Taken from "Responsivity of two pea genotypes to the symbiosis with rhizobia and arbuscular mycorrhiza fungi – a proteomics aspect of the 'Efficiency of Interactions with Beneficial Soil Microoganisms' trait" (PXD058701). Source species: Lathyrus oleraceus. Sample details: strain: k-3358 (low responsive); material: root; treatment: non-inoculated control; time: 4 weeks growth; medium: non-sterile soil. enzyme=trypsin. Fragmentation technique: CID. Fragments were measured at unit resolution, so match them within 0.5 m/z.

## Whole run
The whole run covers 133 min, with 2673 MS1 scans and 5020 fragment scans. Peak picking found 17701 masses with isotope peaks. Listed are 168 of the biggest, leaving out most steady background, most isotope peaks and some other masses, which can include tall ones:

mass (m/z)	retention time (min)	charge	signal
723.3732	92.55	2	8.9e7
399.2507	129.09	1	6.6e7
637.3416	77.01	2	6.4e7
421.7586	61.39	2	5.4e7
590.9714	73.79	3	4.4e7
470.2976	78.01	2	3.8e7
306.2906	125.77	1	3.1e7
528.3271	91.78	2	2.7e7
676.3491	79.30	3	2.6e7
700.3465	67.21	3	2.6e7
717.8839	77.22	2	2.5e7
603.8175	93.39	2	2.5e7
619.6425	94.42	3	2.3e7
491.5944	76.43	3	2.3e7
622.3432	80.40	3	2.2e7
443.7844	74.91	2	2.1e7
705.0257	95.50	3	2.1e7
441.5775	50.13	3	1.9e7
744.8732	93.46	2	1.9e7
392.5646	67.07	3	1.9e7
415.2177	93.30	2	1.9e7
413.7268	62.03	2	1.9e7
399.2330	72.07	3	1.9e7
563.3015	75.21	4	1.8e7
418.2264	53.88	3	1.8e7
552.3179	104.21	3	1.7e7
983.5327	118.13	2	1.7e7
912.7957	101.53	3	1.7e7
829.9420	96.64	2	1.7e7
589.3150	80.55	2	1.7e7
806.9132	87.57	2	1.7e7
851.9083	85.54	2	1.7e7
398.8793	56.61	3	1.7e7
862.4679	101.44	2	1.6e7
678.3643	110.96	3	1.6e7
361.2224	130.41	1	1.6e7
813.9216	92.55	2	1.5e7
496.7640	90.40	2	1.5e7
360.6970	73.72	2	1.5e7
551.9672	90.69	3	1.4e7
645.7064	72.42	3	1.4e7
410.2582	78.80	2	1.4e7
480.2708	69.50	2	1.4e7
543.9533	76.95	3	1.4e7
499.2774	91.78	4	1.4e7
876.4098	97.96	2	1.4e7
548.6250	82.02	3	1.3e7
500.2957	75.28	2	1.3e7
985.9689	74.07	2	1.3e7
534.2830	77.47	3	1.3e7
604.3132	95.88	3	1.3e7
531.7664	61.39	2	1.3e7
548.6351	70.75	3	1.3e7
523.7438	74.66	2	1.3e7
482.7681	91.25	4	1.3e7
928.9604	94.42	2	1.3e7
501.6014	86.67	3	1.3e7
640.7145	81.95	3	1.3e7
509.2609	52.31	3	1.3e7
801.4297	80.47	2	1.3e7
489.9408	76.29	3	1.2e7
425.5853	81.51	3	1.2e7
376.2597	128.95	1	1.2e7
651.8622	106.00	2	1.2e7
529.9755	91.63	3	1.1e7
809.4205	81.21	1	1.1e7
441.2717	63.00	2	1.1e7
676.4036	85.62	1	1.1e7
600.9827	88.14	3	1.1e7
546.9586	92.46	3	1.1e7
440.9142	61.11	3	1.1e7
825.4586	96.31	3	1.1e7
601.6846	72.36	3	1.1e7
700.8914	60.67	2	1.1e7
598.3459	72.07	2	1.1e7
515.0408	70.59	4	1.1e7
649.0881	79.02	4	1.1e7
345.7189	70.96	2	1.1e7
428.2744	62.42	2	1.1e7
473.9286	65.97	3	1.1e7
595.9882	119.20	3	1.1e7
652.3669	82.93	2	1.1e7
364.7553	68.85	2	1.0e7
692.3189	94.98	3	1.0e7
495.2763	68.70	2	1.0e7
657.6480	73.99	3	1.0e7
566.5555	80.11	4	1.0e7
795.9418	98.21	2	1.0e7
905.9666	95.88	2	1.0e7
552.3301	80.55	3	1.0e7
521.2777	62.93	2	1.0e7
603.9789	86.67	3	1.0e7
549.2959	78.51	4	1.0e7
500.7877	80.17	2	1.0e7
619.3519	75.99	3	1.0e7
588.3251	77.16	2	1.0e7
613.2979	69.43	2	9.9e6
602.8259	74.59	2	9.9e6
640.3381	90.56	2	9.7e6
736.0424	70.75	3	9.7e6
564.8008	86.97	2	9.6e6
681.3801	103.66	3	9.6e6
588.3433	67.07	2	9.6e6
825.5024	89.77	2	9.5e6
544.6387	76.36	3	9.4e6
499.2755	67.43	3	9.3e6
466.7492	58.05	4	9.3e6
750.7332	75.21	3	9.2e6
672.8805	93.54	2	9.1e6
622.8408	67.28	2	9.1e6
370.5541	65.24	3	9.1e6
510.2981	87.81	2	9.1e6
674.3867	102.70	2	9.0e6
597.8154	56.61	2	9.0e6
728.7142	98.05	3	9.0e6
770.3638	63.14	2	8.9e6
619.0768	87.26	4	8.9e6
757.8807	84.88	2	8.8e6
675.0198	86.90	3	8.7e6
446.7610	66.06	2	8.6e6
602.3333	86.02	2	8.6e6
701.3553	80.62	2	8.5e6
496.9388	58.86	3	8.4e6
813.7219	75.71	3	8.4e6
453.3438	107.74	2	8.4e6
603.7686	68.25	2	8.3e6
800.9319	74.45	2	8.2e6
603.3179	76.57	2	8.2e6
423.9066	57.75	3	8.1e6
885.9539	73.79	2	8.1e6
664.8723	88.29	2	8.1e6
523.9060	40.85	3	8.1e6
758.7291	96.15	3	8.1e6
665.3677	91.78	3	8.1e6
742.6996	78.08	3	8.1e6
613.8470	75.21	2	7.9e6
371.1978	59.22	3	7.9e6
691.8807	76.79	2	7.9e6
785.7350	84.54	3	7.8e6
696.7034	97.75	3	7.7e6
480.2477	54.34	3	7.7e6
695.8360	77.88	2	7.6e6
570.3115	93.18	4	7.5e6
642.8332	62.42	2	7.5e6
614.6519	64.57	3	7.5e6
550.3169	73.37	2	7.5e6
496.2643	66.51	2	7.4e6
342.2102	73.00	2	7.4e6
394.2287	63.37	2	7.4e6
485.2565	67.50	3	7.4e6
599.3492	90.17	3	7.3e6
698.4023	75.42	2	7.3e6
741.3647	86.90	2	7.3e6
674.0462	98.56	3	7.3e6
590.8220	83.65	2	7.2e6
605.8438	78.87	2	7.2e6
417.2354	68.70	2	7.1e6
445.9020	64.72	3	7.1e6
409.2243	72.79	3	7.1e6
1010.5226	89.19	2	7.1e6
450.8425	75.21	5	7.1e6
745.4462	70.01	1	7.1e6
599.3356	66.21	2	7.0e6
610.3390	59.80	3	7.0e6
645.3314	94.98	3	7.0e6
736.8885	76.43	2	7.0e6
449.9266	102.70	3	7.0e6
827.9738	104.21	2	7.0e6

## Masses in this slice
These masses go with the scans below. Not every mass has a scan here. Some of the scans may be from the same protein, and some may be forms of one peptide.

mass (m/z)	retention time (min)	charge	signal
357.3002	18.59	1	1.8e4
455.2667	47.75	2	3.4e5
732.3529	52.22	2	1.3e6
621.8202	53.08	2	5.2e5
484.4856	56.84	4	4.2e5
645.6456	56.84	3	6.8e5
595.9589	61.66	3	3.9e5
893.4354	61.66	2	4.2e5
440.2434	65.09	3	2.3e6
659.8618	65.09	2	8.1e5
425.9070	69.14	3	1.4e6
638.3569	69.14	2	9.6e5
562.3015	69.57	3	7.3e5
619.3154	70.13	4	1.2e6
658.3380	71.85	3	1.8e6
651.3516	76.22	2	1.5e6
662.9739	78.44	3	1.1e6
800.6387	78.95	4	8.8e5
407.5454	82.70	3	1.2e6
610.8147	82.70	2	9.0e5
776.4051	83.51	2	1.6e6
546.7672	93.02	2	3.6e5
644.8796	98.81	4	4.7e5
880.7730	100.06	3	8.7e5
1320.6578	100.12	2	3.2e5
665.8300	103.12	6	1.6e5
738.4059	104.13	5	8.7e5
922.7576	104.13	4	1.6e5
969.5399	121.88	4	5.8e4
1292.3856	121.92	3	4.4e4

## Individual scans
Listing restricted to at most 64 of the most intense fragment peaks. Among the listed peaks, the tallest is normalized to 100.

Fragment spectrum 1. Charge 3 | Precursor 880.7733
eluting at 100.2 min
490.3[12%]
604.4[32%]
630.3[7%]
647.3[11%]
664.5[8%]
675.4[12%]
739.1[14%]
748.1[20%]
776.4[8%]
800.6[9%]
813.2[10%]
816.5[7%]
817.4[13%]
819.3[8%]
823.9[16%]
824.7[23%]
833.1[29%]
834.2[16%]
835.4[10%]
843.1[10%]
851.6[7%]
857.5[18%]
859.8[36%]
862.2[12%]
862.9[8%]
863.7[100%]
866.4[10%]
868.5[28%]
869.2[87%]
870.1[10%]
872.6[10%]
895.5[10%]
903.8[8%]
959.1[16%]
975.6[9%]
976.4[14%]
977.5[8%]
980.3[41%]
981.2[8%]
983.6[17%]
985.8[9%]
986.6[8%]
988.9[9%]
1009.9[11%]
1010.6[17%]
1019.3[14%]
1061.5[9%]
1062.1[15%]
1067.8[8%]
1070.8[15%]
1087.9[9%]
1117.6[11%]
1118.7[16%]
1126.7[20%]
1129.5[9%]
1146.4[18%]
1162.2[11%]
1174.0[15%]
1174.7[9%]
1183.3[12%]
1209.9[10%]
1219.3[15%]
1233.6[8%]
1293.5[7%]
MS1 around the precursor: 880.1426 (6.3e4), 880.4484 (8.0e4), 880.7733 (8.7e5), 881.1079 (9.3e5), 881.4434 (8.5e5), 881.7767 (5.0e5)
Fragment annotation: 604.4 [y5], 833.1 [y15 2+], 868.5 [y16 2+], 1126.7 [b22 2+], 748.1 [y13 2+], 1146.4 [b12], 983.6 [b19 2+], 1070.8 [y20 2+], 976.4 [b10], 1183.3 [b23 2+], 490.3 [y4], 675.4 [y6], 1117.6 [y10], 647.3 [b13 2+ or b6-NH3], 988.9 [y19 2+], 903.8 [y17 2+], 977.5 [b10 13C], 819.3 [b16 2+], 1233.6 [b24 2+], 776.4 [y7], 1293.5 [b13], 816.5 [b8-H2O]
Call: ANNSNYGLAAGIFTENLNTANTLTR
Posterior probability: 99%
Source protein: aldehyde dehydrogenase (NAD(+)) (KIW84_043710, A0A9D5APG0)

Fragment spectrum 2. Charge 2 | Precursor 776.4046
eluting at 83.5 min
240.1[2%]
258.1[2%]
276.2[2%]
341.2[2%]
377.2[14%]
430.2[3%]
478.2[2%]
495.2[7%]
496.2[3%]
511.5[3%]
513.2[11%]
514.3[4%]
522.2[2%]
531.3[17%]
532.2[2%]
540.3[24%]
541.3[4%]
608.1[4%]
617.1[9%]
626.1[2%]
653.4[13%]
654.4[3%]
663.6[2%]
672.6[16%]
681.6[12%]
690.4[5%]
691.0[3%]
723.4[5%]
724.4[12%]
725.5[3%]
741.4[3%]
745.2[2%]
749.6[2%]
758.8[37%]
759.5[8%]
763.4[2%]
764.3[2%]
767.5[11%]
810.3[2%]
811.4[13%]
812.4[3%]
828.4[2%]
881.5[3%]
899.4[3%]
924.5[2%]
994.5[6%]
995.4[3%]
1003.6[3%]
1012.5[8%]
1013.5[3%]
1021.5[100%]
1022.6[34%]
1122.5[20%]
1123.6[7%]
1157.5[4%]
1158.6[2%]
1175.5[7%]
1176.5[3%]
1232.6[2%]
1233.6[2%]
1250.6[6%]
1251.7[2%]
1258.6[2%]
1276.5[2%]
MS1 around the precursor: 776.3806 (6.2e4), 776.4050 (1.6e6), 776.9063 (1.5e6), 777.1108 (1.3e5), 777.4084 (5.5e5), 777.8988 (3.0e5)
Fragment annotation: 1021.5 [y9], 1022.6 [y9 13C], 540.3 [y4], 1122.5 [y10], 531.3 [b5], 377.2 [y3], 811.4 [y7], 653.4 [y5], 681.6 [y12-H2O 2+], 724.4 [y6], 513.2 [b5-H2O], 767.5 [precursor-H2O 2+], 617.1 [y11-H2O 2+], 1012.5 [b10], 1175.5 [b11], 1123.6 [y10 13C], 1250.6 [y11], 994.5 [b10-H2O], 690.4 [y12 2+], 723.4 [b7-H2O], 541.3 [y4 13C], 1157.5 [b11-H2O], 881.5 [b9-H2O], 654.4 [y5 13C], 899.4 [b9], 741.4 [b7], 430.2 [b4], 511.5 [y9 2+], 1013.5 [b10 13C], 725.5 [y6 13C], 812.4 [y7 13C], 1176.5 [b11 13C], 1003.6 [y9-H2O], 924.5 [y8], 626.1 [y11 2+], 828.4 [b8], 1251.7 [y11 13C], 532.2 [b5 13C], 810.3 [b8-H2O], 276.2 [y2], 1233.6 [y11-NH3], 1258.6 [b12-H2O]
Call: TAEQTPLSALYTTR
Posterior probability: 99%
Source protein: aldehyde dehydrogenase (NAD(+)) (KIW84_043710, A0A9D5APG0)

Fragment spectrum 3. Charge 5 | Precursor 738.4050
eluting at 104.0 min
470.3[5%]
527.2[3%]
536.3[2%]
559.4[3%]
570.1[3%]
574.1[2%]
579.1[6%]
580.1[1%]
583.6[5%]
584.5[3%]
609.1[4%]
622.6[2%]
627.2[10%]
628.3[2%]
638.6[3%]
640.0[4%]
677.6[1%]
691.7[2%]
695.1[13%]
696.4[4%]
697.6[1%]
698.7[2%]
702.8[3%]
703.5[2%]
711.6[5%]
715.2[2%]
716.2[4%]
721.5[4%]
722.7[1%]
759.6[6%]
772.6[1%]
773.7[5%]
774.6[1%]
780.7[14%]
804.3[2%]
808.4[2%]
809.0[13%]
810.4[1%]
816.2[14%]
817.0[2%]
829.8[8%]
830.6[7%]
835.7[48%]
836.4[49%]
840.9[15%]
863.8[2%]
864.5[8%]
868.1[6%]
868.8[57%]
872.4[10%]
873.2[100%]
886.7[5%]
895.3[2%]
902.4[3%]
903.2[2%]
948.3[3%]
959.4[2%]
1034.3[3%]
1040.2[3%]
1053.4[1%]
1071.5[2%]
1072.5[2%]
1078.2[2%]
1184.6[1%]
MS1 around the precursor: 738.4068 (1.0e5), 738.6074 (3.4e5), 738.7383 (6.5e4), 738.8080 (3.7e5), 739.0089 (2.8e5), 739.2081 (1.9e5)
Fragment annotation: 873.2 [y23 3+], 835.7 [y22 3+], 886.7 [y16 2+], 559.4 [y10 2+], 1071.5 [b9], 1072.5 [b9 13C]
Call: SLEQIYLHSLPIKEHQIIDTLVGPTLKDEVMK
Posterior probability: 90%
Source protein: Small ribosomal subunit protein uS5 (KIW84_061277, A0A9D4W535)

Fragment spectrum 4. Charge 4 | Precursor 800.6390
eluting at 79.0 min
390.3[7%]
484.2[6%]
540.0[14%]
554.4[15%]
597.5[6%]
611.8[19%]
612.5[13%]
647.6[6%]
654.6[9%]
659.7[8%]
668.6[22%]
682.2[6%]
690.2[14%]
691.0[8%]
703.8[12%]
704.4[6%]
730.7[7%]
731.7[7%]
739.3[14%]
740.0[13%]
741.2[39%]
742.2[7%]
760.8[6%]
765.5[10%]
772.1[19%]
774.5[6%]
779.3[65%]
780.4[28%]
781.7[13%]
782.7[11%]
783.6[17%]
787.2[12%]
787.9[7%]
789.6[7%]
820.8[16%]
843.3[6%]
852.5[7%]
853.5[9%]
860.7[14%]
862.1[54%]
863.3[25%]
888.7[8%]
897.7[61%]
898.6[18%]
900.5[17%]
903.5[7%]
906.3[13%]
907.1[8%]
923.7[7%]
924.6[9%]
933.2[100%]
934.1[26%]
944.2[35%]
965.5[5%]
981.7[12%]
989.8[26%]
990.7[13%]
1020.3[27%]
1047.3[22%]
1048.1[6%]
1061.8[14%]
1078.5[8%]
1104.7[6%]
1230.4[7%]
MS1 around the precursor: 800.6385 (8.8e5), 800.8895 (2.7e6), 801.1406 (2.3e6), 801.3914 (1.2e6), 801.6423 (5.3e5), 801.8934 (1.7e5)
Fragment annotation: 933.2 [y16 2+], 779.3 [y6], 897.7 [y15 2+], 862.1 [y14 2+], 741.2 [y12 2+ or b7], 944.2 [y24 3+], 780.4 [y6 13C], 989.8 [y17 2+], 1047.3 [y18 2+], 668.6 [b12 2+], 611.8 [b11 2+], 554.4 [b10 2+], 540.0 [y9 2+], 860.7 [b16 2+], 739.3 [b14 2+], 1061.8 [b19 2+], 906.3 [y23 3+], 981.7 [y25 3+], 787.2 [b15-H2O 2+], 703.8 [b13 2+], 1078.5 [y9], 1104.7 [y19 2+], 597.5 [y10 2+], 484.2 [b5], 682.2 [y5]
Call: AADLIEKHNDDIAALETWDNGKPYEQSR
Posterior probability: 99%
Source protein: aldehyde dehydrogenase (NAD(+)) (KIW84_043710, A0A9D5APG0)

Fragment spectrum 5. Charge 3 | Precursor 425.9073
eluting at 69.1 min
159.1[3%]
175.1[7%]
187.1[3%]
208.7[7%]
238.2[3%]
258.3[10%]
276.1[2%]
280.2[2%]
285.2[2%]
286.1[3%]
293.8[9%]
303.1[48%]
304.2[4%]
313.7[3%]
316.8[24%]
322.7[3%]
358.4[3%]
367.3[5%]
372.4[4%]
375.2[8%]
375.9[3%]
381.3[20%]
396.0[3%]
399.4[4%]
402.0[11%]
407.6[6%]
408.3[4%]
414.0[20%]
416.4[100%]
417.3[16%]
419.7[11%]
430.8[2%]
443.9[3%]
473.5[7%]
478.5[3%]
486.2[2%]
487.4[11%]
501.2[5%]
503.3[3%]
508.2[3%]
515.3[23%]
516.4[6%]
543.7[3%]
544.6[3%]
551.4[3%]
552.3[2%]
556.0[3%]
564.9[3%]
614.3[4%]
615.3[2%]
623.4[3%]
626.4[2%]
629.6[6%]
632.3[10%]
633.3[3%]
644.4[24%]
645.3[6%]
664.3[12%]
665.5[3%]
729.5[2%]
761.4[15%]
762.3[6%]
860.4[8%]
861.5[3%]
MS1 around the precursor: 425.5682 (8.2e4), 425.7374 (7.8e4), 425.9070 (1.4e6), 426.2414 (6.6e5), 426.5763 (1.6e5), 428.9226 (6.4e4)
Fragment annotation: 416.4 [y3], 303.1 [y2], 644.4 [y5], 316.8 [b5 2+], 515.3 [y4], 381.3 [b6 2+], 417.3 [y3 13C], 761.4 [b6], 487.4 [b8 2+], 632.3 [b5], 258.3 [y4 2+ or b2-H2O], 860.4 [b7], 175.1 [y1], 516.4 [y4 13C], 645.3 [y5 13C], 762.3 [b6 13C], 614.3 [b5-H2O], 322.7 [y5 2+], 503.3 [b4], 861.5 [b7 13C], 551.4 [b9 2+], 443.9 [y7 2+], 564.9 [y9 2+], 633.3 [b5 13C], 276.1 [b2]
Call: FKNIEEVIQR
Posterior probability: 99%
Source protein: aldehyde dehydrogenase (NAD(+)) (KIW84_043710, A0A9D5APG0)

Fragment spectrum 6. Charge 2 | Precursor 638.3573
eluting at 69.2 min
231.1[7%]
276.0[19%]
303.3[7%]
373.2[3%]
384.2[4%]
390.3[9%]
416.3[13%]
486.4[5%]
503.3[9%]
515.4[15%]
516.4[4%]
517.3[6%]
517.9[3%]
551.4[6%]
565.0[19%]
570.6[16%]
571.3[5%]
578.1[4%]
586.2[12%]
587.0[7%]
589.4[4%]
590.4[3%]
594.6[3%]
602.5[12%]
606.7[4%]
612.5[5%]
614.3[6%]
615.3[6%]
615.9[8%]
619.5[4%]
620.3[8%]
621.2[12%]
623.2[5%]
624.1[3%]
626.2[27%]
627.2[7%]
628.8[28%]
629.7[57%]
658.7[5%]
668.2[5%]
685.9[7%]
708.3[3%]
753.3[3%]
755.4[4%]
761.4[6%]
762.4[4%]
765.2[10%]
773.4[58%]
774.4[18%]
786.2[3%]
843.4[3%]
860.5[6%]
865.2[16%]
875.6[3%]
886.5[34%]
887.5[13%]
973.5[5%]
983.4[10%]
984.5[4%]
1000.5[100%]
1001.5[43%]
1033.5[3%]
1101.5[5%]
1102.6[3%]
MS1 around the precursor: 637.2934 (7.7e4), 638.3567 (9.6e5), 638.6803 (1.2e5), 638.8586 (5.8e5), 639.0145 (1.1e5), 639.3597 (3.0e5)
The same neutral mass as scan 5, in a different charge state and at about the same time. Recurring here: that scan's b2, b4, b6, b7, y2, y3, y4 and y9 2+.
Fragment annotation: 1000.5 [y8], 773.4 [y6], 629.7 [precursor-H2O 2+], 1001.5 [y8 13C], 886.5 [y7], 276.0 [b2], 565.0 [y9 2+], 774.4 [y6 13C], 515.4 [y4], 416.3 [y3], 887.5 [y7 13C], 503.3 [b4], 390.3 [b3], 303.3 [y2], 761.4 [b6], 615.3 [b5-NH3], 860.5 [b7], 614.3 [b5-H2O], 973.5 [b8], 486.4 [b4-NH3], 1101.5 [b9], 516.4 [y4 13C], 755.4 [y6-H2O], 762.4 [b6 13C], 373.2 [b3-NH3], 1102.6 [b9 13C], 843.4 [b7-NH3]
Call: FKNIEEVIQR
Posterior probability: 99%
Source protein: aldehyde dehydrogenase (NAD(+)) (KIW84_043710, A0A9D5APG0)

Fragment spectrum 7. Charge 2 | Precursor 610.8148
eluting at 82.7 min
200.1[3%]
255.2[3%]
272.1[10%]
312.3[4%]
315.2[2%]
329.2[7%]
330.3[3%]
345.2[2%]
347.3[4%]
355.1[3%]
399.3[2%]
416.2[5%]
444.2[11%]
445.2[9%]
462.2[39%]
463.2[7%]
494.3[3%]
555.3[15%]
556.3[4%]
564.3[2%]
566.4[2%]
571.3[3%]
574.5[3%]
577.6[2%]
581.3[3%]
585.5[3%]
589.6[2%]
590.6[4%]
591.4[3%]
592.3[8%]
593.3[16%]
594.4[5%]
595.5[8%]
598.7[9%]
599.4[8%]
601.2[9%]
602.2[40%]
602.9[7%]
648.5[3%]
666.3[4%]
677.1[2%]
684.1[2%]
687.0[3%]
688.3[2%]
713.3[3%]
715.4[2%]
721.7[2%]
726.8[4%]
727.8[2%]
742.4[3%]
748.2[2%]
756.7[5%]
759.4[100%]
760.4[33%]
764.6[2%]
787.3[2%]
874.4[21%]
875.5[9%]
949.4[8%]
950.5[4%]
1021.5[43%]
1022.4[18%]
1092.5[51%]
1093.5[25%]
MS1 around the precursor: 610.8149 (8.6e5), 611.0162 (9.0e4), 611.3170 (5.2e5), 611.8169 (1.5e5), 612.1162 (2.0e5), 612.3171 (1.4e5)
Fragment annotation: 759.4 [y6], 1092.5 [y9], 1021.5 [y8], 462.2 [b4], 760.4 [y6 13C], 1093.5 [y9 13C], 874.4 [y7], 1022.4 [y8 13C], 555.3 [y4], 444.2 [b4-H2O], 272.1 [y2], 875.5 [y7 13C], 592.3 [b5-NH3], 949.4 [b8], 463.2 [b4 13C], 329.2 [b3-H2O], 347.3 [b3], 556.3 [y4 13C], 950.5 [b8 13C], 666.3 [b6], 591.4 [b5-H2O], 742.4 [y6-NH3], 200.1 [b2], 255.2 [y2-NH3], 581.3 [a5]
Call: KAFDFGPWPR
Posterior probability: 99%
Source protein: aldehyde dehydrogenase (NAD(+)) (KIW84_043710, A0A9D5APG0)

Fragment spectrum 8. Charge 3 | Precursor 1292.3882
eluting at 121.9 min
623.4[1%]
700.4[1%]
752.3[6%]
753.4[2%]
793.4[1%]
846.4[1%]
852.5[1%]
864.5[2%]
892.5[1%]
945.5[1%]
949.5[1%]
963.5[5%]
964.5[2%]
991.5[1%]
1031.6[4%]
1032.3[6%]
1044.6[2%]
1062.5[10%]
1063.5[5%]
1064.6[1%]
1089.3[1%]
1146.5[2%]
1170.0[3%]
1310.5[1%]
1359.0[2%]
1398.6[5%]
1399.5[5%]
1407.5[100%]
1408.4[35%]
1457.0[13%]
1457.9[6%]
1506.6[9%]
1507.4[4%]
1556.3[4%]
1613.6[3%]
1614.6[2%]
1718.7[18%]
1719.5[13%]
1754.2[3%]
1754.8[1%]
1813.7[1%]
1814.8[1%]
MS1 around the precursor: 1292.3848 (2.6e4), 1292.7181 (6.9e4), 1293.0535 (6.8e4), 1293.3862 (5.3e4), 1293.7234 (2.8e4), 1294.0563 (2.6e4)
Fragment annotation: 1407.5 [y26 2+], 1718.7 [y32 2+], 1457.0 [y27 2+], 1062.5 [b11], 1506.6 [y28 2+], 963.5 [b10], 1556.3 [y29 2+], 1031.6 [y18 2+], 1613.6 [y30 2+], 1754.2 [y33 2+], 964.5 [b10 13C]
Call: VGLVAPIDVVVPPGNTGLDPSQTSFFQVLNIPTKINK
Posterior probability: 90%
Source protein: 60S acidic ribosomal protein P0 (KIW84_021144, A0A9D4Y705)

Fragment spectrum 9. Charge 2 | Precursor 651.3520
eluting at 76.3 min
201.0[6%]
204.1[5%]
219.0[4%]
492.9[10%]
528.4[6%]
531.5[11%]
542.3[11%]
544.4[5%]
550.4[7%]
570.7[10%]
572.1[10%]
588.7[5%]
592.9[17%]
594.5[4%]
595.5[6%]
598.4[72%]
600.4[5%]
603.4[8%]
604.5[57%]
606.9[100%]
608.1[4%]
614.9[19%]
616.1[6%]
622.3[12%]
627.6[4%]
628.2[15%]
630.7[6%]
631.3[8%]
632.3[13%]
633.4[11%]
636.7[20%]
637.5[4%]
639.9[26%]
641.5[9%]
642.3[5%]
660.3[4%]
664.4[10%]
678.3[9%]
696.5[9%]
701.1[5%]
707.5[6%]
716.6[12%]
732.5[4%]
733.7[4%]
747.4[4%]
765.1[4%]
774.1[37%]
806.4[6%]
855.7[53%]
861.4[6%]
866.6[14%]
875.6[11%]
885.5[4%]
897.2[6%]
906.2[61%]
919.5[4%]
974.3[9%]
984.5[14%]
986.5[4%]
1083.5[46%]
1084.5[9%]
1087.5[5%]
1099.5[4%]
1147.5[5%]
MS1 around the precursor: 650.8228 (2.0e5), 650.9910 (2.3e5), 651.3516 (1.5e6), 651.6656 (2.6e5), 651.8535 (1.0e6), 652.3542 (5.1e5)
Fragment annotation: 606.9 [b10 2+], 1083.5 [b9], 984.5 [b8], 542.3 [b9 2+ or a5], 492.9 [b8 2+], 974.3 [y8], 1084.5 [b9 13C], 603.4 [y5], 861.4 [y7], 201.0 [y2-H2O], 544.4 [y9 2+], 1087.5 [y9], 732.5 [y6], 219.0 [y2]
Call: TLILEEERVEA
Posterior probability: 98%
Source protein: Small ribosomal subunit protein uS5 (KIW84_061277, A0A9D4W535)

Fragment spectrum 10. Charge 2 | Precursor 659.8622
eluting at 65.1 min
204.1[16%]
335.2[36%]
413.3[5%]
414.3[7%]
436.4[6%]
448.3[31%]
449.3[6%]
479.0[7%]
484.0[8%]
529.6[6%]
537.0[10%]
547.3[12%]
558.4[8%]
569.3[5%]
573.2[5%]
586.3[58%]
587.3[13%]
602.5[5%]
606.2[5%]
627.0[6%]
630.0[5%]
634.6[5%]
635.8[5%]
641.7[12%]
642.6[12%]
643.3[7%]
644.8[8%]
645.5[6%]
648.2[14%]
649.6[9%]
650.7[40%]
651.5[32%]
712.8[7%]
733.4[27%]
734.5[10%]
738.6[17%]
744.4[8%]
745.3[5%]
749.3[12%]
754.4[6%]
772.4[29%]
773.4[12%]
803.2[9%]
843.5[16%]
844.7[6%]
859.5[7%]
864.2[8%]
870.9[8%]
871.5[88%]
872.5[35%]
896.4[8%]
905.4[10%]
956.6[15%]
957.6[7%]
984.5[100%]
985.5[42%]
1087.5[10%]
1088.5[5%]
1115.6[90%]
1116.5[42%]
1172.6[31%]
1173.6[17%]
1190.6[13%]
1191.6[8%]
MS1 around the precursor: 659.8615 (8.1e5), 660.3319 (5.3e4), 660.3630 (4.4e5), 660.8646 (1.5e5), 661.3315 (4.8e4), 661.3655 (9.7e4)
Fragment annotation: 984.5 [b10], 1115.6 [b11], 871.5 [b9], 586.3 [b6], 985.5 [b10 13C], 1116.5 [b11 13C], 650.7 [precursor-H2O 2+], 335.2 [y3], 872.5 [b9 13C], 448.3 [y4], 1172.6 [b12], 772.4 [b8], 733.4 [y7], 1173.6 [b12 13C], 204.1 [y2], 956.6 [a10], 587.3 [b6 13C], 547.3 [y5], 773.4 [b8 13C], 734.5 [y7 13C], 905.4 [y9], 744.4 [a8], 414.3 [b4], 449.3 [y4 13C], 754.4 [b8-H2O], 569.3 [b6-NH3]
Call: SGLRGDSVVLMGK
Posterior probability: 99%
Source protein: 60S acidic ribosomal protein P0 (KIW84_021144, A0A9D4Y705)

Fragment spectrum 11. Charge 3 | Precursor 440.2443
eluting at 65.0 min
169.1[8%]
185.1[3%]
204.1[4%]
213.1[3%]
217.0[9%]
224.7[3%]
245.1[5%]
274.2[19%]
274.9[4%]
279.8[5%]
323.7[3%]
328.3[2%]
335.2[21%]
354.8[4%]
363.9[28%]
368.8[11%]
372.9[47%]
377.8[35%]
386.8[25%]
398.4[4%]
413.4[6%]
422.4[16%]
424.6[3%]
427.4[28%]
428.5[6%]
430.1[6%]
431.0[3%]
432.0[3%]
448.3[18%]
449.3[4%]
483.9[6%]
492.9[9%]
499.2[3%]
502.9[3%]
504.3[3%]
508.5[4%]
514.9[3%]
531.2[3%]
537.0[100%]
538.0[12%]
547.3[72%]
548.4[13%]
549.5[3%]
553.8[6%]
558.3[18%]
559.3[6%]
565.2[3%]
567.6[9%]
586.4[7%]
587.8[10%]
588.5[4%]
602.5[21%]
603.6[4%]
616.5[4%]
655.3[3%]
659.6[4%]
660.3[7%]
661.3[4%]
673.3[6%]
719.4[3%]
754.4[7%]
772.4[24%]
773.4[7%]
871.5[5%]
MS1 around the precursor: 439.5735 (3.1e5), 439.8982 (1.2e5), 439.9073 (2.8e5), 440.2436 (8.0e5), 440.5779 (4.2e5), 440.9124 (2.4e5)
The same neutral mass as scan 10, at another charge and at about the same time. The peaks in common include that scan's b6, b8, b9, y2, y3, y4 and y5.
Fragment annotation: 547.3 [y5], 377.8 [b8-H2O 2+], 427.4 [b9-H2O 2+], 386.8 [b8 2+], 772.4 [b8], 335.2 [y3], 274.2 [y5 2+], 558.3 [b11 2+], 448.3 [y4], 548.4 [y5 13C], 587.8 [y11 2+], 492.9 [b10 2+], 754.4 [b8-H2O], 586.4 [b6], 773.4 [b8 13C], 673.3 [b7], 871.5 [b9], 204.1 [y2], 449.3 [y4 13C], 616.5 [y12 2+], 655.3 [b7-H2O], 323.7 [y6 2+]
Call: SGLRGDSVVLMGK
Posterior probability: 99%
Source protein: 60S acidic ribosomal protein P0 (KIW84_021144, A0A9D4Y705)

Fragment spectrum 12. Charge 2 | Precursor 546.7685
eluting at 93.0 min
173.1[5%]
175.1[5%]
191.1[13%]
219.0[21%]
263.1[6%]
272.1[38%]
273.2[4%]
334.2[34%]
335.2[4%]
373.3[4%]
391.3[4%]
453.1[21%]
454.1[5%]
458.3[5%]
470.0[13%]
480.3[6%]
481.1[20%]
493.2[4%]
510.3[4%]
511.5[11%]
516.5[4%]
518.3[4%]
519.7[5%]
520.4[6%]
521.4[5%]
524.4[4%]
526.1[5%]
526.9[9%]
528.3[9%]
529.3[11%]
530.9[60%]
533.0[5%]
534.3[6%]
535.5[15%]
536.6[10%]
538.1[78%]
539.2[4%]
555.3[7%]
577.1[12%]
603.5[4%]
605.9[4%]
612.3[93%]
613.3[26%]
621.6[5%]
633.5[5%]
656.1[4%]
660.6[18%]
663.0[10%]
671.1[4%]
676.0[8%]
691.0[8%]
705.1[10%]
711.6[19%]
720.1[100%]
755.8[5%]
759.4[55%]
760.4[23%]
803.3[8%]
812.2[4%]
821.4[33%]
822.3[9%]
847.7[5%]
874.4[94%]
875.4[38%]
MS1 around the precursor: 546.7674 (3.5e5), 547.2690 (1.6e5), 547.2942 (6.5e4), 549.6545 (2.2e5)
Compared with scan 7, the neutral mass is about 128.09 Da lighter. Shared peaks include that scan's y2, y4, y6 and y7. Shifted by that mass: that scan's b3 to 219.0 (b2 here), b4 to 334.2 (b3 here), b8 to 821.4 (b7 here).
Fragment annotation: 874.4 [y7], 612.3 [y5], 538.1 [precursor-H2O 2+], 759.4 [y6], 875.4 [y7 13C], 272.1 [y2], 334.2 [b3], 821.4 [b7], 613.3 [y5 13C], 760.4 [y6 13C], 219.0 [b2], 481.1 [b4], 191.1 [a2], 511.5 [y8 2+], 822.3 [b7 13C], 803.3 [b7-H2O], 555.3 [y4], 175.1 [y1], 458.3 [y3]
Call: AFDFGPWPR
Posterior probability: 99%
Source protein: aldehyde dehydrogenase (NAD(+)) (KIW84_043710, A0A9D5APG0)

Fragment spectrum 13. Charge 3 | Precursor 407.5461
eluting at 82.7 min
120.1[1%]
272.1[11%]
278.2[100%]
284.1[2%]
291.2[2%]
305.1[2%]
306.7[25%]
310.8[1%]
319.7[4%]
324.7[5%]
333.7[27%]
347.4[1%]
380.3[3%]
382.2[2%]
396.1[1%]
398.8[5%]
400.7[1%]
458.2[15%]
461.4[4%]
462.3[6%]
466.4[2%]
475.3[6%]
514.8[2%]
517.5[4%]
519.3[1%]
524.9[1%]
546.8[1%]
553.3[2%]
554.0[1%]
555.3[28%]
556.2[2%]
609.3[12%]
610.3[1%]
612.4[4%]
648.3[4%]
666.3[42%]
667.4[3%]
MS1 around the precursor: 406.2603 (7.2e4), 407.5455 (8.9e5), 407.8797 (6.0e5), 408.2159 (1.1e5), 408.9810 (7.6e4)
Same neutral mass as scan 7, at another charge and at about the same time. The peaks in common include that scan's b4, b6, y2 and y4.
Fragment annotation: 278.2 [y4 2+], 666.3 [b6], 555.3 [y4], 333.7 [b6 2+], 306.7 [y5 2+], 458.2 [y3], 609.3 [b5], 272.1 [y2], 475.3 [b8 2+], 462.3 [b4], 324.7 [b6-H2O 2+], 612.4 [y5], 648.3 [b6-H2O], 667.4 [b6 13C], 380.3 [y6 2+], 382.2 [b7 2+], 514.8 [b9-H2O 2+], 305.1 [b5 2+], 466.4 [b8-H2O 2+], 556.2 [y4 13C], 610.3 [b5 13C]
Call: KAFDFGPWPR
Posterior probability: 99%
Source protein: aldehyde dehydrogenase (NAD(+)) (KIW84_043710, A0A9D5APG0)

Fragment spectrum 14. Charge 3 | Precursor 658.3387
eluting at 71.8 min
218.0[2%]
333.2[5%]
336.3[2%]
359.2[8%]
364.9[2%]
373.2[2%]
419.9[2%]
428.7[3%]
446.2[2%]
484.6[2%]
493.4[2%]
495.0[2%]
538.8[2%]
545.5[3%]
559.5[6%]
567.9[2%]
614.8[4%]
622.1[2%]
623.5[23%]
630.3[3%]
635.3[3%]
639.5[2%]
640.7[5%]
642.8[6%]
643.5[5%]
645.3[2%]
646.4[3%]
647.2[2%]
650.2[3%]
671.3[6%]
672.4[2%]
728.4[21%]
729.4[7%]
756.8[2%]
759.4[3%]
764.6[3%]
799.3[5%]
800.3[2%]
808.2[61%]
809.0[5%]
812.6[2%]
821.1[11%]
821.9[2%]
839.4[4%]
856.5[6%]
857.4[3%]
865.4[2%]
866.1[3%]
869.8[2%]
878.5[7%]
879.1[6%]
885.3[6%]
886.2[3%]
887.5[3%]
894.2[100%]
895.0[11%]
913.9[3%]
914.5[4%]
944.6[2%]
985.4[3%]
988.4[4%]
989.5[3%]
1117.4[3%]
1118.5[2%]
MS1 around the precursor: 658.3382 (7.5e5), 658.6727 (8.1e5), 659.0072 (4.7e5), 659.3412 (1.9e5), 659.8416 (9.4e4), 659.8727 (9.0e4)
Fragment annotation: 894.2 [y17 2+], 808.2 [y15 2+], 623.5 [b12 2+], 728.4 [y7], 821.1 [b16 2+], 359.2 [b4], 878.5 [b17 2+], 729.4 [y7 13C], 671.3 [y6], 333.2 [y3], 988.4 [b10], 839.4 [y8-NH3], 1117.4 [b11], 913.9 [b18 2+], 759.4 [y14 2+], 493.4 [y9 2+], 672.4 [y6 13C], 218.0 [y2], 1118.5 [b11 13C], 865.4 [y16 2+], 446.2 [y4]
Call: SVGDPFKSGIEQGPQIDAK
Posterior probability: 99%
Source protein: aldehyde dehydrogenase (NAD(+)) (KIW84_043710, A0A9D5APG0)

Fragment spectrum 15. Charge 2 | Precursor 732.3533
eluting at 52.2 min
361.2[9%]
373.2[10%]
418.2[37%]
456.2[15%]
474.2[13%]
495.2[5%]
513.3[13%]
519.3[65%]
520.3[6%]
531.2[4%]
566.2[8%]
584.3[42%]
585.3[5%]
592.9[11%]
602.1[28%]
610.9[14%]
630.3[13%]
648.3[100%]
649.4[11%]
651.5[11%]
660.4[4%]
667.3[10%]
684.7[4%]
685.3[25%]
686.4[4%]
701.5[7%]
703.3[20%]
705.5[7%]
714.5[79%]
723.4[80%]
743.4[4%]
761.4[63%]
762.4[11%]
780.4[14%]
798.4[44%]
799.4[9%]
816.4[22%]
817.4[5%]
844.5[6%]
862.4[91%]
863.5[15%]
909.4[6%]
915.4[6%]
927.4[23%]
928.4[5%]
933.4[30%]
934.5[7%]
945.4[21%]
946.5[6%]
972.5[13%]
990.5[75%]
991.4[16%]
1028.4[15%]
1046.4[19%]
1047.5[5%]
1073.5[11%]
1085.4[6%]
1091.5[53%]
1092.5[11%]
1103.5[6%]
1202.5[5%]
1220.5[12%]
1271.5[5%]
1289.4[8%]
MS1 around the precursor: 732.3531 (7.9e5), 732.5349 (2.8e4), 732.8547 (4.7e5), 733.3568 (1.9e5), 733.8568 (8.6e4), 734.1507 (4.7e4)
Fragment annotation: 648.3 [y6], 862.4 [y8], 723.4 [precursor-H2O 2+], 990.5 [y10], 519.3 [y5], 761.4 [y7], 1091.5 [y11], 798.4 [b9-H2O], 584.3 [b7-H2O], 418.2 [y4], 933.4 [y9], 685.3 [b8-H2O], 927.4 [b10-H2O], 816.4 [b9], 945.4 [b10], 703.3 [b8], 1046.4 [b11], 991.4 [y10 13C], 1028.4 [b11-H2O], 863.5 [y8 13C], 456.2 [b5-H2O], 610.9 [y12 2+], 972.5 [y10-H2O], 513.3 [b6-H2O], 474.2 [b5], 630.3 [y6-H2O], 1220.5 [y12], 1073.5 [y11-H2O], 762.4 [y7 13C], 651.5 [y13-H2O 2+], 1092.5 [y11 13C], 649.4 [y6 13C], 373.2 [b4], 361.2 [y3], 799.4 [b9-H2O 13C], 1289.4 [b14], 934.5 [y9 13C], 915.4 [y9-H2O], 520.3 [y5 13C], 844.5 [y8-H2O], 946.5 [b10 13C], 1103.5 [b12], 1085.4 [b12-H2O], 585.3 [b7-H2O 13C], 817.4 [b9 13C], 1271.5 [b14-H2O], 1047.5 [b11 13C], 1202.5 [y12-H2O], 531.2 [b6], 686.4 [b8-H2O 13C], 660.4 [y13 2+], 743.4 [y7-H2O]
Call: SGVETGATLETGGER
Posterior probability: 99%
Source protein: aldehyde dehydrogenase (NAD(+)) (KIW84_043710, A0A9D5APG0)

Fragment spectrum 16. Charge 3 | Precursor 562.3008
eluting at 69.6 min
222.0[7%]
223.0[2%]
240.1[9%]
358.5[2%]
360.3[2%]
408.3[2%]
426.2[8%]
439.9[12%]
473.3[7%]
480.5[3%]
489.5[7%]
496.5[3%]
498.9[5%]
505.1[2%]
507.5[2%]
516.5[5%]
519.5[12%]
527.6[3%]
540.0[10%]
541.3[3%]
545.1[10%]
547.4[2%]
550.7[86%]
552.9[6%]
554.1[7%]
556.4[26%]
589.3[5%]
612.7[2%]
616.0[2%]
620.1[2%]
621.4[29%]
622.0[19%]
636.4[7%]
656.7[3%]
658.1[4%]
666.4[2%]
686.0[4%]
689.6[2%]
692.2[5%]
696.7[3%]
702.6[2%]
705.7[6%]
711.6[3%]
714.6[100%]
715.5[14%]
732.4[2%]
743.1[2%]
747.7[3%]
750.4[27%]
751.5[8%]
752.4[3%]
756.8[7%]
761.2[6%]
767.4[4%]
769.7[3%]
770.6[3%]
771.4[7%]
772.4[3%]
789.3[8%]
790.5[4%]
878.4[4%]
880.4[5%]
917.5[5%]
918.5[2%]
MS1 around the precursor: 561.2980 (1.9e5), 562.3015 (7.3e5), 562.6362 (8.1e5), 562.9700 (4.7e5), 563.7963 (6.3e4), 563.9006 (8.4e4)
Fragment annotation: 714.6 [y12 2+], 621.4 [y10 2+], 750.4 [y6], 556.4 [precursor-H2O 3+], 519.5 [y13 3+], 439.9 [y7 2+], 540.0 [y9 2+], 240.1 [b2-H2O], 426.2 [b4-H2O], 751.5 [y6 13C], 636.4 [y5], 473.3 [y4], 878.4 [y7], 686.0 [y11 2+], 360.3 [y3], 732.4 [y6-H2O]
Call: EKGEYSIKNYLNVK
Posterior probability: 99%
Source protein: aldehyde dehydrogenase (NAD(+)) (KIW84_043710, A0A9D5APG0)

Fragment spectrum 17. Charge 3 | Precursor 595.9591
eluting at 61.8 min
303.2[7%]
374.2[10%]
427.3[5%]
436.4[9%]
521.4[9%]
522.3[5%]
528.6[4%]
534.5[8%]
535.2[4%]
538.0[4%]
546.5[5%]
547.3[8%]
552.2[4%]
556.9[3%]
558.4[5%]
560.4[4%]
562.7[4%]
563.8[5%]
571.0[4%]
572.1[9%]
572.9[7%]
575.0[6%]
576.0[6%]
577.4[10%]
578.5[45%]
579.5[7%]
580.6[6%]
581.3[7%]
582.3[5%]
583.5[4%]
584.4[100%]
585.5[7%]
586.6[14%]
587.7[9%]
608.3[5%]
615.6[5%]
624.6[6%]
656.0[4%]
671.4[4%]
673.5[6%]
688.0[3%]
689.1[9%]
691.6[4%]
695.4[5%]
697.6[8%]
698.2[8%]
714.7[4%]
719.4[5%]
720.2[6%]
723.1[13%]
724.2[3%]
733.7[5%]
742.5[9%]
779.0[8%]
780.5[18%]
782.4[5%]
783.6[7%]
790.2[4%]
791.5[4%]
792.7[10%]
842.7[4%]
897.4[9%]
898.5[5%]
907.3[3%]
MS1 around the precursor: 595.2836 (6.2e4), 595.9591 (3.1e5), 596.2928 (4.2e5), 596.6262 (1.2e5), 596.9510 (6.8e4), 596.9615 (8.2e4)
Fragment annotation: 584.4 [y11 2+], 792.7 [y16 2+], 374.2 [y3], 742.5 [b16 2+], 436.4 [b10-H2O 2+], 521.4 [y4], 897.4 [y8], 547.3 [b6], 303.2 [y2], 898.5 [y8 13C], 608.3 [y5], 782.4 [y7], 695.4 [y6], 671.4 [b8-H2O]
Call: TTTTAAAATVDSSSFAQR
Posterior probability: 99%
Source protein: Cysteine synthase (KIW84_033587, A0A9D4XY01)

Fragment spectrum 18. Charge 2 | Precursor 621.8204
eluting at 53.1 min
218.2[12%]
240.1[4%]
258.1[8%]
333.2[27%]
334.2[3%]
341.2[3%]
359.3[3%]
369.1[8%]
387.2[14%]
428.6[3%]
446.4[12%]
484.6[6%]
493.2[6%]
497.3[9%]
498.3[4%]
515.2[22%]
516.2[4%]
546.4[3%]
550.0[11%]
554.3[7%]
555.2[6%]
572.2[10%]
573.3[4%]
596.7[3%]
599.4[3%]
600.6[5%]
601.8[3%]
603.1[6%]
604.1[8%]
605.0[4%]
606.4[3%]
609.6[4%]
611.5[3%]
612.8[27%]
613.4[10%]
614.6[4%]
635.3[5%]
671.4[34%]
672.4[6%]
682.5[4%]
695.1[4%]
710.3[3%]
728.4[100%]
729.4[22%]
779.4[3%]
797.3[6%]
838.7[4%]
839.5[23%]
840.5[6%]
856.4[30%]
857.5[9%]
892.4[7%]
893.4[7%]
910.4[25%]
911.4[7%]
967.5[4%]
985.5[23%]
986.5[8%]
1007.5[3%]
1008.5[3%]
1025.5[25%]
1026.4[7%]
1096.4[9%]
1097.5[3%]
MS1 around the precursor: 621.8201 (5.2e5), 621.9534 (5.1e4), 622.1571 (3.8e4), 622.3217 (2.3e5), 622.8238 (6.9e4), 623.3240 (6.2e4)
Against scan 14, this peptide measures about 730.37 Da lighter. Recurring here: scan 14's y2, y3, y4, y6, y7 and y9 2+. Moved by the same mass: scan 14's b10 to 258.1 (b3 here), b11 to 387.2 (b4 here).
Fragment annotation: 728.4 [y7], 671.4 [y6], 856.4 [y8], 612.8 [precursor-H2O 2+], 333.2 [y3], 910.4 [b9], 1025.5 [b10], 985.5 [y9], 839.5 [y8-NH3], 515.2 [b5], 729.4 [y7 13C], 387.2 [b4], 446.4 [y4], 218.2 [y2], 550.0 [y10 2+], 572.2 [b6], 497.3 [b5-H2O], 857.5 [y8 13C], 1096.4 [b11], 258.1 [b3], 986.5 [y9 13C], 369.1 [b4-H2O], 911.4 [b9 13C], 1026.4 [b10 13C], 893.4 [b9-NH3], 892.4 [b9-H2O], 554.3 [b6-H2O], 493.2 [y9 2+], 840.5 [y8-NH3 13C], 797.3 [b8], 672.4 [y6 13C], 240.1 [b3-H2O], 573.3 [b6 13C], 967.5 [y9-H2O], 516.2 [b5 13C], 1097.5 [b11 13C], 1008.5 [b10-NH3], 710.3 [y7-H2O], 1007.5 [b10-H2O], 779.4 [b8-H2O]
Call: SGIEQGPQIDAK
Posterior probability: 99%
Source protein: aldehyde dehydrogenase (NAD(+)) (KIW84_043710, A0A9D5APG0)

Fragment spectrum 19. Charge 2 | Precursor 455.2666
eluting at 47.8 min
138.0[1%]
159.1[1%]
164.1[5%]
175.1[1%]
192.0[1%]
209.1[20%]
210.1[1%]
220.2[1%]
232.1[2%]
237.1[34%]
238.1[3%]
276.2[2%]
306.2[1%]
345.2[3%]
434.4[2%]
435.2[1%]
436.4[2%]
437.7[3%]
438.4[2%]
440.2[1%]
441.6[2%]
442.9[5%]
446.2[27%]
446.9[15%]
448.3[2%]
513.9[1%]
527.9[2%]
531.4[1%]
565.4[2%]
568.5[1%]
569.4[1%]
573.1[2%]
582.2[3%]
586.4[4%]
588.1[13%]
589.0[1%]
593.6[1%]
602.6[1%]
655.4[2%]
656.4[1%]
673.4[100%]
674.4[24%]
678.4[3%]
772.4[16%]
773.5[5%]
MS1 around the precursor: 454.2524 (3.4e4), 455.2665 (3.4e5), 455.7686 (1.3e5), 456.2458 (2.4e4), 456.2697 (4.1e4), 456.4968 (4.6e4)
Fragment annotation: 673.4 [y6], 237.1 [b2], 446.2 [precursor-H2O 2+], 674.4 [y6 13C], 209.1 [a2], 772.4 [y7], 773.5 [y7 13C], 586.4 [y5], 678.4 [b6], 345.2 [y3], 655.4 [y6-H2O], 232.1 [y2]
Call: HVSQLIGR
Posterior probability: 99%
Source protein: Cysteine synthase (KIW84_033587, A0A9D4XY01)

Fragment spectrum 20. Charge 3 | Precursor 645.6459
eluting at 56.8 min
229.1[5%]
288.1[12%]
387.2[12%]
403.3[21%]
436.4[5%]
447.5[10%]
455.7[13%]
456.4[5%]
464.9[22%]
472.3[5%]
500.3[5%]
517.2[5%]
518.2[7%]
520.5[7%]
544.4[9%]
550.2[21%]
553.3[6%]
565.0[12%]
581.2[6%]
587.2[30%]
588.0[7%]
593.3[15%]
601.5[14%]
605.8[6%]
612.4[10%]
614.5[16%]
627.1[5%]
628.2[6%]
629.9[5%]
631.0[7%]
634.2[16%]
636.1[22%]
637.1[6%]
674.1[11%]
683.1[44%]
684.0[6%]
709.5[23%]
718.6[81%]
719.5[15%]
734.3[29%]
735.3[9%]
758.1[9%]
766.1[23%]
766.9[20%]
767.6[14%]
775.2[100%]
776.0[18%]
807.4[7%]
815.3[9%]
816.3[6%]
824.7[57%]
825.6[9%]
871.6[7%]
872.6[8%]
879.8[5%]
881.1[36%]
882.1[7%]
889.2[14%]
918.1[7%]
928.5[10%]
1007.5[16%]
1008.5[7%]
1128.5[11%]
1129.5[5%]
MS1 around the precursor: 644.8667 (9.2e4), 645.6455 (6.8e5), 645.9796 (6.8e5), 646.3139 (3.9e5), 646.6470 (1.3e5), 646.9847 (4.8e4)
Fragment annotation: 775.2 [y14 2+], 718.6 [y13 2+], 824.7 [y15 2+], 683.1 [y12 2+], 881.1 [b17 2+], 734.3 [y6], 709.5 [b14 2+ or y13-H2O 2+], 464.9 [y8 2+], 636.1 [b13-H2O 2+], 550.2 [y15 3+], 403.3 [y3], 614.5 [y11 2+], 1007.5 [b10], 889.2 [y16 2+], 601.5 [b12 2+], 565.0 [y10 2+], 288.1 [b3], 387.2 [b4], 1128.5 [y10], 928.5 [y8], 735.3 [y6 13C], 758.1 [b15-H2O 2+], 518.2 [y4], 1008.5 [b10 13C], 807.4 [b8], 553.3 [b6-H2O], 1129.5 [y10 13C], 472.3 [a5], 436.4 [y7 2+]
Call: TGEVIAHVAEGHSEDIDR
Posterior probability: 99%
Source protein: aldehyde dehydrogenase (NAD(+)) (KIW84_043710, A0A9D5APG0)

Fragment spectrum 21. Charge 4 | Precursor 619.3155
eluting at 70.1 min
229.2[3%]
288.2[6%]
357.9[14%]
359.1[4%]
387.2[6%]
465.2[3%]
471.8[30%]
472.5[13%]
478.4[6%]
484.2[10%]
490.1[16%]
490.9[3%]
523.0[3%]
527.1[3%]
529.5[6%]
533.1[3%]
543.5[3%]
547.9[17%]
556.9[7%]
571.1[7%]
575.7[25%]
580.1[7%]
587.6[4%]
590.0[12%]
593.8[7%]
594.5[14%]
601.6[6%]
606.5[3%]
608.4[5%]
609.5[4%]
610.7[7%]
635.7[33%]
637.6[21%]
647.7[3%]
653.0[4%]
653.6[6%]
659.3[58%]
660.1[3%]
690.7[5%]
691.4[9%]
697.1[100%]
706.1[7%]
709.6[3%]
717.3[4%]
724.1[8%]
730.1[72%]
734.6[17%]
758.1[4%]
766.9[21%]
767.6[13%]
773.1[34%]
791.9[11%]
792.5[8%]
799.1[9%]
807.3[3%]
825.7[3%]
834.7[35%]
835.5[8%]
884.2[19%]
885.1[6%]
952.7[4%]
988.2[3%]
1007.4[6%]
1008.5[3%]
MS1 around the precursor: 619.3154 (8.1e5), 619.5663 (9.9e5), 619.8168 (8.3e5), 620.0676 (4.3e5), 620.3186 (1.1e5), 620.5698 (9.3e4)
Against scan 20, the neutral mass is about 539.32 Da heavier. The peaks in common include scan 20's b3, b4, b8 and b10. Shifted by that mass, divided by the ion's charge: that scan's y7 2+ to 706.1 (y13 2+ here), y8 2+ to 734.6 (y14 2+ here), y10 2+ to 834.7 (y16 2+ here), y11 2+ to 884.2 (y17 2+ here), y12 2+ to 952.7 (y18 2+ here).
Fragment annotation: 697.1 [y20 3+ or y13-H2O 2+], 730.1 [y21 3+], 659.3 [y19 3+], 834.7 [y16 2+], 773.1 [y22 3+], 635.7 [y18 3+ or b13-H2O 2+], 471.8 [y9 2+], 637.6 [y12 2+], 766.9 [b15 2+], 884.2 [y17 2+], 734.6 [y14 2+], 490.1 [y14 3+], 357.9 [y7 2+], 590.0 [y17 3+], 791.9 [y23 3+], 799.1 [y15 2+], 706.1 [y13 2+], 288.2 [b3], 387.2 [b4], 1007.4 [b10], 952.7 [y18 2+], 1008.5 [b10 13C], 988.2 [y19 2+], 807.3 [b8], 229.2 [y2-NH3], 709.6 [b14 2+]
Call: TGEVIAHVAEGHSEDIDRAVAAAR
Posterior probability: 99%
Source protein: aldehyde dehydrogenase (NAD(+)) (KIW84_043710, A0A9D5APG0)

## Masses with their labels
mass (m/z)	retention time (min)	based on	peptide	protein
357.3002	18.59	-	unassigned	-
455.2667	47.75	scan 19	HVSQLIGR	Cysteine synthase (A0A9D4XY01)
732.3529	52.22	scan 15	SGVETGATLETGGER	aldehyde dehydrogenase (NAD(+)) (A0A9D5APG0)
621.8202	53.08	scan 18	SGIEQGPQIDAK	aldehyde dehydrogenase (NAD(+)) (A0A9D5APG0)
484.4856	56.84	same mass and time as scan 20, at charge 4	TGEVIAHVAEGHSEDIDR	aldehyde dehydrogenase (NAD(+)) (A0A9D5APG0)
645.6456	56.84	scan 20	TGEVIAHVAEGHSEDIDR	aldehyde dehydrogenase (NAD(+)) (A0A9D5APG0)
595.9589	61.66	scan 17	TTTTAAAATVDSSSFAQR	Cysteine synthase (A0A9D4XY01)
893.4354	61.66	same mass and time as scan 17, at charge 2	TTTTAAAATVDSSSFAQR	Cysteine synthase (A0A9D4XY01)
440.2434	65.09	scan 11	SGLRGDSVVLMGK	60S acidic ribosomal protein P0 (A0A9D4Y705)
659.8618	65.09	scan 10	SGLRGDSVVLMGK	60S acidic ribosomal protein P0 (A0A9D4Y705)
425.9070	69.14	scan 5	FKNIEEVIQR	aldehyde dehydrogenase (NAD(+)) (A0A9D5APG0)
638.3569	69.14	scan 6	FKNIEEVIQR	aldehyde dehydrogenase (NAD(+)) (A0A9D5APG0)
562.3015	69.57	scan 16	EKGEYSIKNYLNVK	aldehyde dehydrogenase (NAD(+)) (A0A9D5APG0)
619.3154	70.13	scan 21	TGEVIAHVAEGHSEDIDRAVAAAR	aldehyde dehydrogenase (NAD(+)) (A0A9D5APG0)
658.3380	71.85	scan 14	SVGDPFKSGIEQGPQIDAK	aldehyde dehydrogenase (NAD(+)) (A0A9D5APG0)
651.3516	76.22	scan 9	TLILEEERVEA	Small ribosomal subunit protein uS5 (A0A9D4W535)
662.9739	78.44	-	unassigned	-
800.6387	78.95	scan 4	AADLIEKHNDDIAALETWDNGKPYEQSR	aldehyde dehydrogenase (NAD(+)) (A0A9D5APG0)
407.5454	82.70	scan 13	KAFDFGPWPR	aldehyde dehydrogenase (NAD(+)) (A0A9D5APG0)
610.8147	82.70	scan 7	KAFDFGPWPR	aldehyde dehydrogenase (NAD(+)) (A0A9D5APG0)
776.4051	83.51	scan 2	TAEQTPLSALYTTR	aldehyde dehydrogenase (NAD(+)) (A0A9D5APG0)
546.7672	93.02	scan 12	AFDFGPWPR	aldehyde dehydrogenase (NAD(+)) (A0A9D5APG0)
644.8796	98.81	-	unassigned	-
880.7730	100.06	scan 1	ANNSNYGLAAGIFTENLNTANTLTR	aldehyde dehydrogenase (NAD(+)) (A0A9D5APG0)
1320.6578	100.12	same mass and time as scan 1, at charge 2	ANNSNYGLAAGIFTENLNTANTLTR	aldehyde dehydrogenase (NAD(+)) (A0A9D5APG0)
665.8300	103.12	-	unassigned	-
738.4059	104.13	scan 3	SLEQIYLHSLPIKEHQIIDTLVGPTLKDEVMK	Small ribosomal subunit protein uS5 (A0A9D4W535)
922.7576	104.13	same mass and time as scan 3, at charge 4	SLEQIYLHSLPIKEHQIIDTLVGPTLKDEVMK	Small ribosomal subunit protein uS5 (A0A9D4W535)
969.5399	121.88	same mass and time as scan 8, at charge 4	VGLVAPIDVVVPPGNTGLDPSQTSFFQVLNIPTKINK	60S acidic ribosomal protein P0 (A0A9D4Y705)
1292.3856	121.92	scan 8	VGLVAPIDVVVPPGNTGLDPSQTSFFQVLNIPTKINK	60S acidic ribosomal protein P0 (A0A9D4Y705)

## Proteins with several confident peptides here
- Scans 1, 2, 4, 5, 6, 7, 12, 13, 14, 15, 16, 18, 20 and 21: 12 peptides of aldehyde dehydrogenase (NAD(+)) (KIW84_043710, A0A9D5APG0). These scans cover residues 85-118, 131-158, 233-246, 370-388, 399-413, 450-484 and 516-529 of its 541 residues.
- Scans 3 and 9: 2 peptides of Small ribosomal subunit protein uS5 (KIW84_061277, A0A9D4W535). These scans cover residues 64-95 and 267-277 of its 277 residues.
- Scans 8, 10 and 11: 2 peptides of 60S acidic ribosomal protein P0 (KIW84_021144, A0A9D4Y705). These scans cover residues 46-58 and 116-152 of its 320 residues.
- Scans 17 and 19: 2 peptides of Cysteine synthase (KIW84_033587, A0A9D4XY01). These scans cover residues 34-51 and 67-74 of its 383 residues.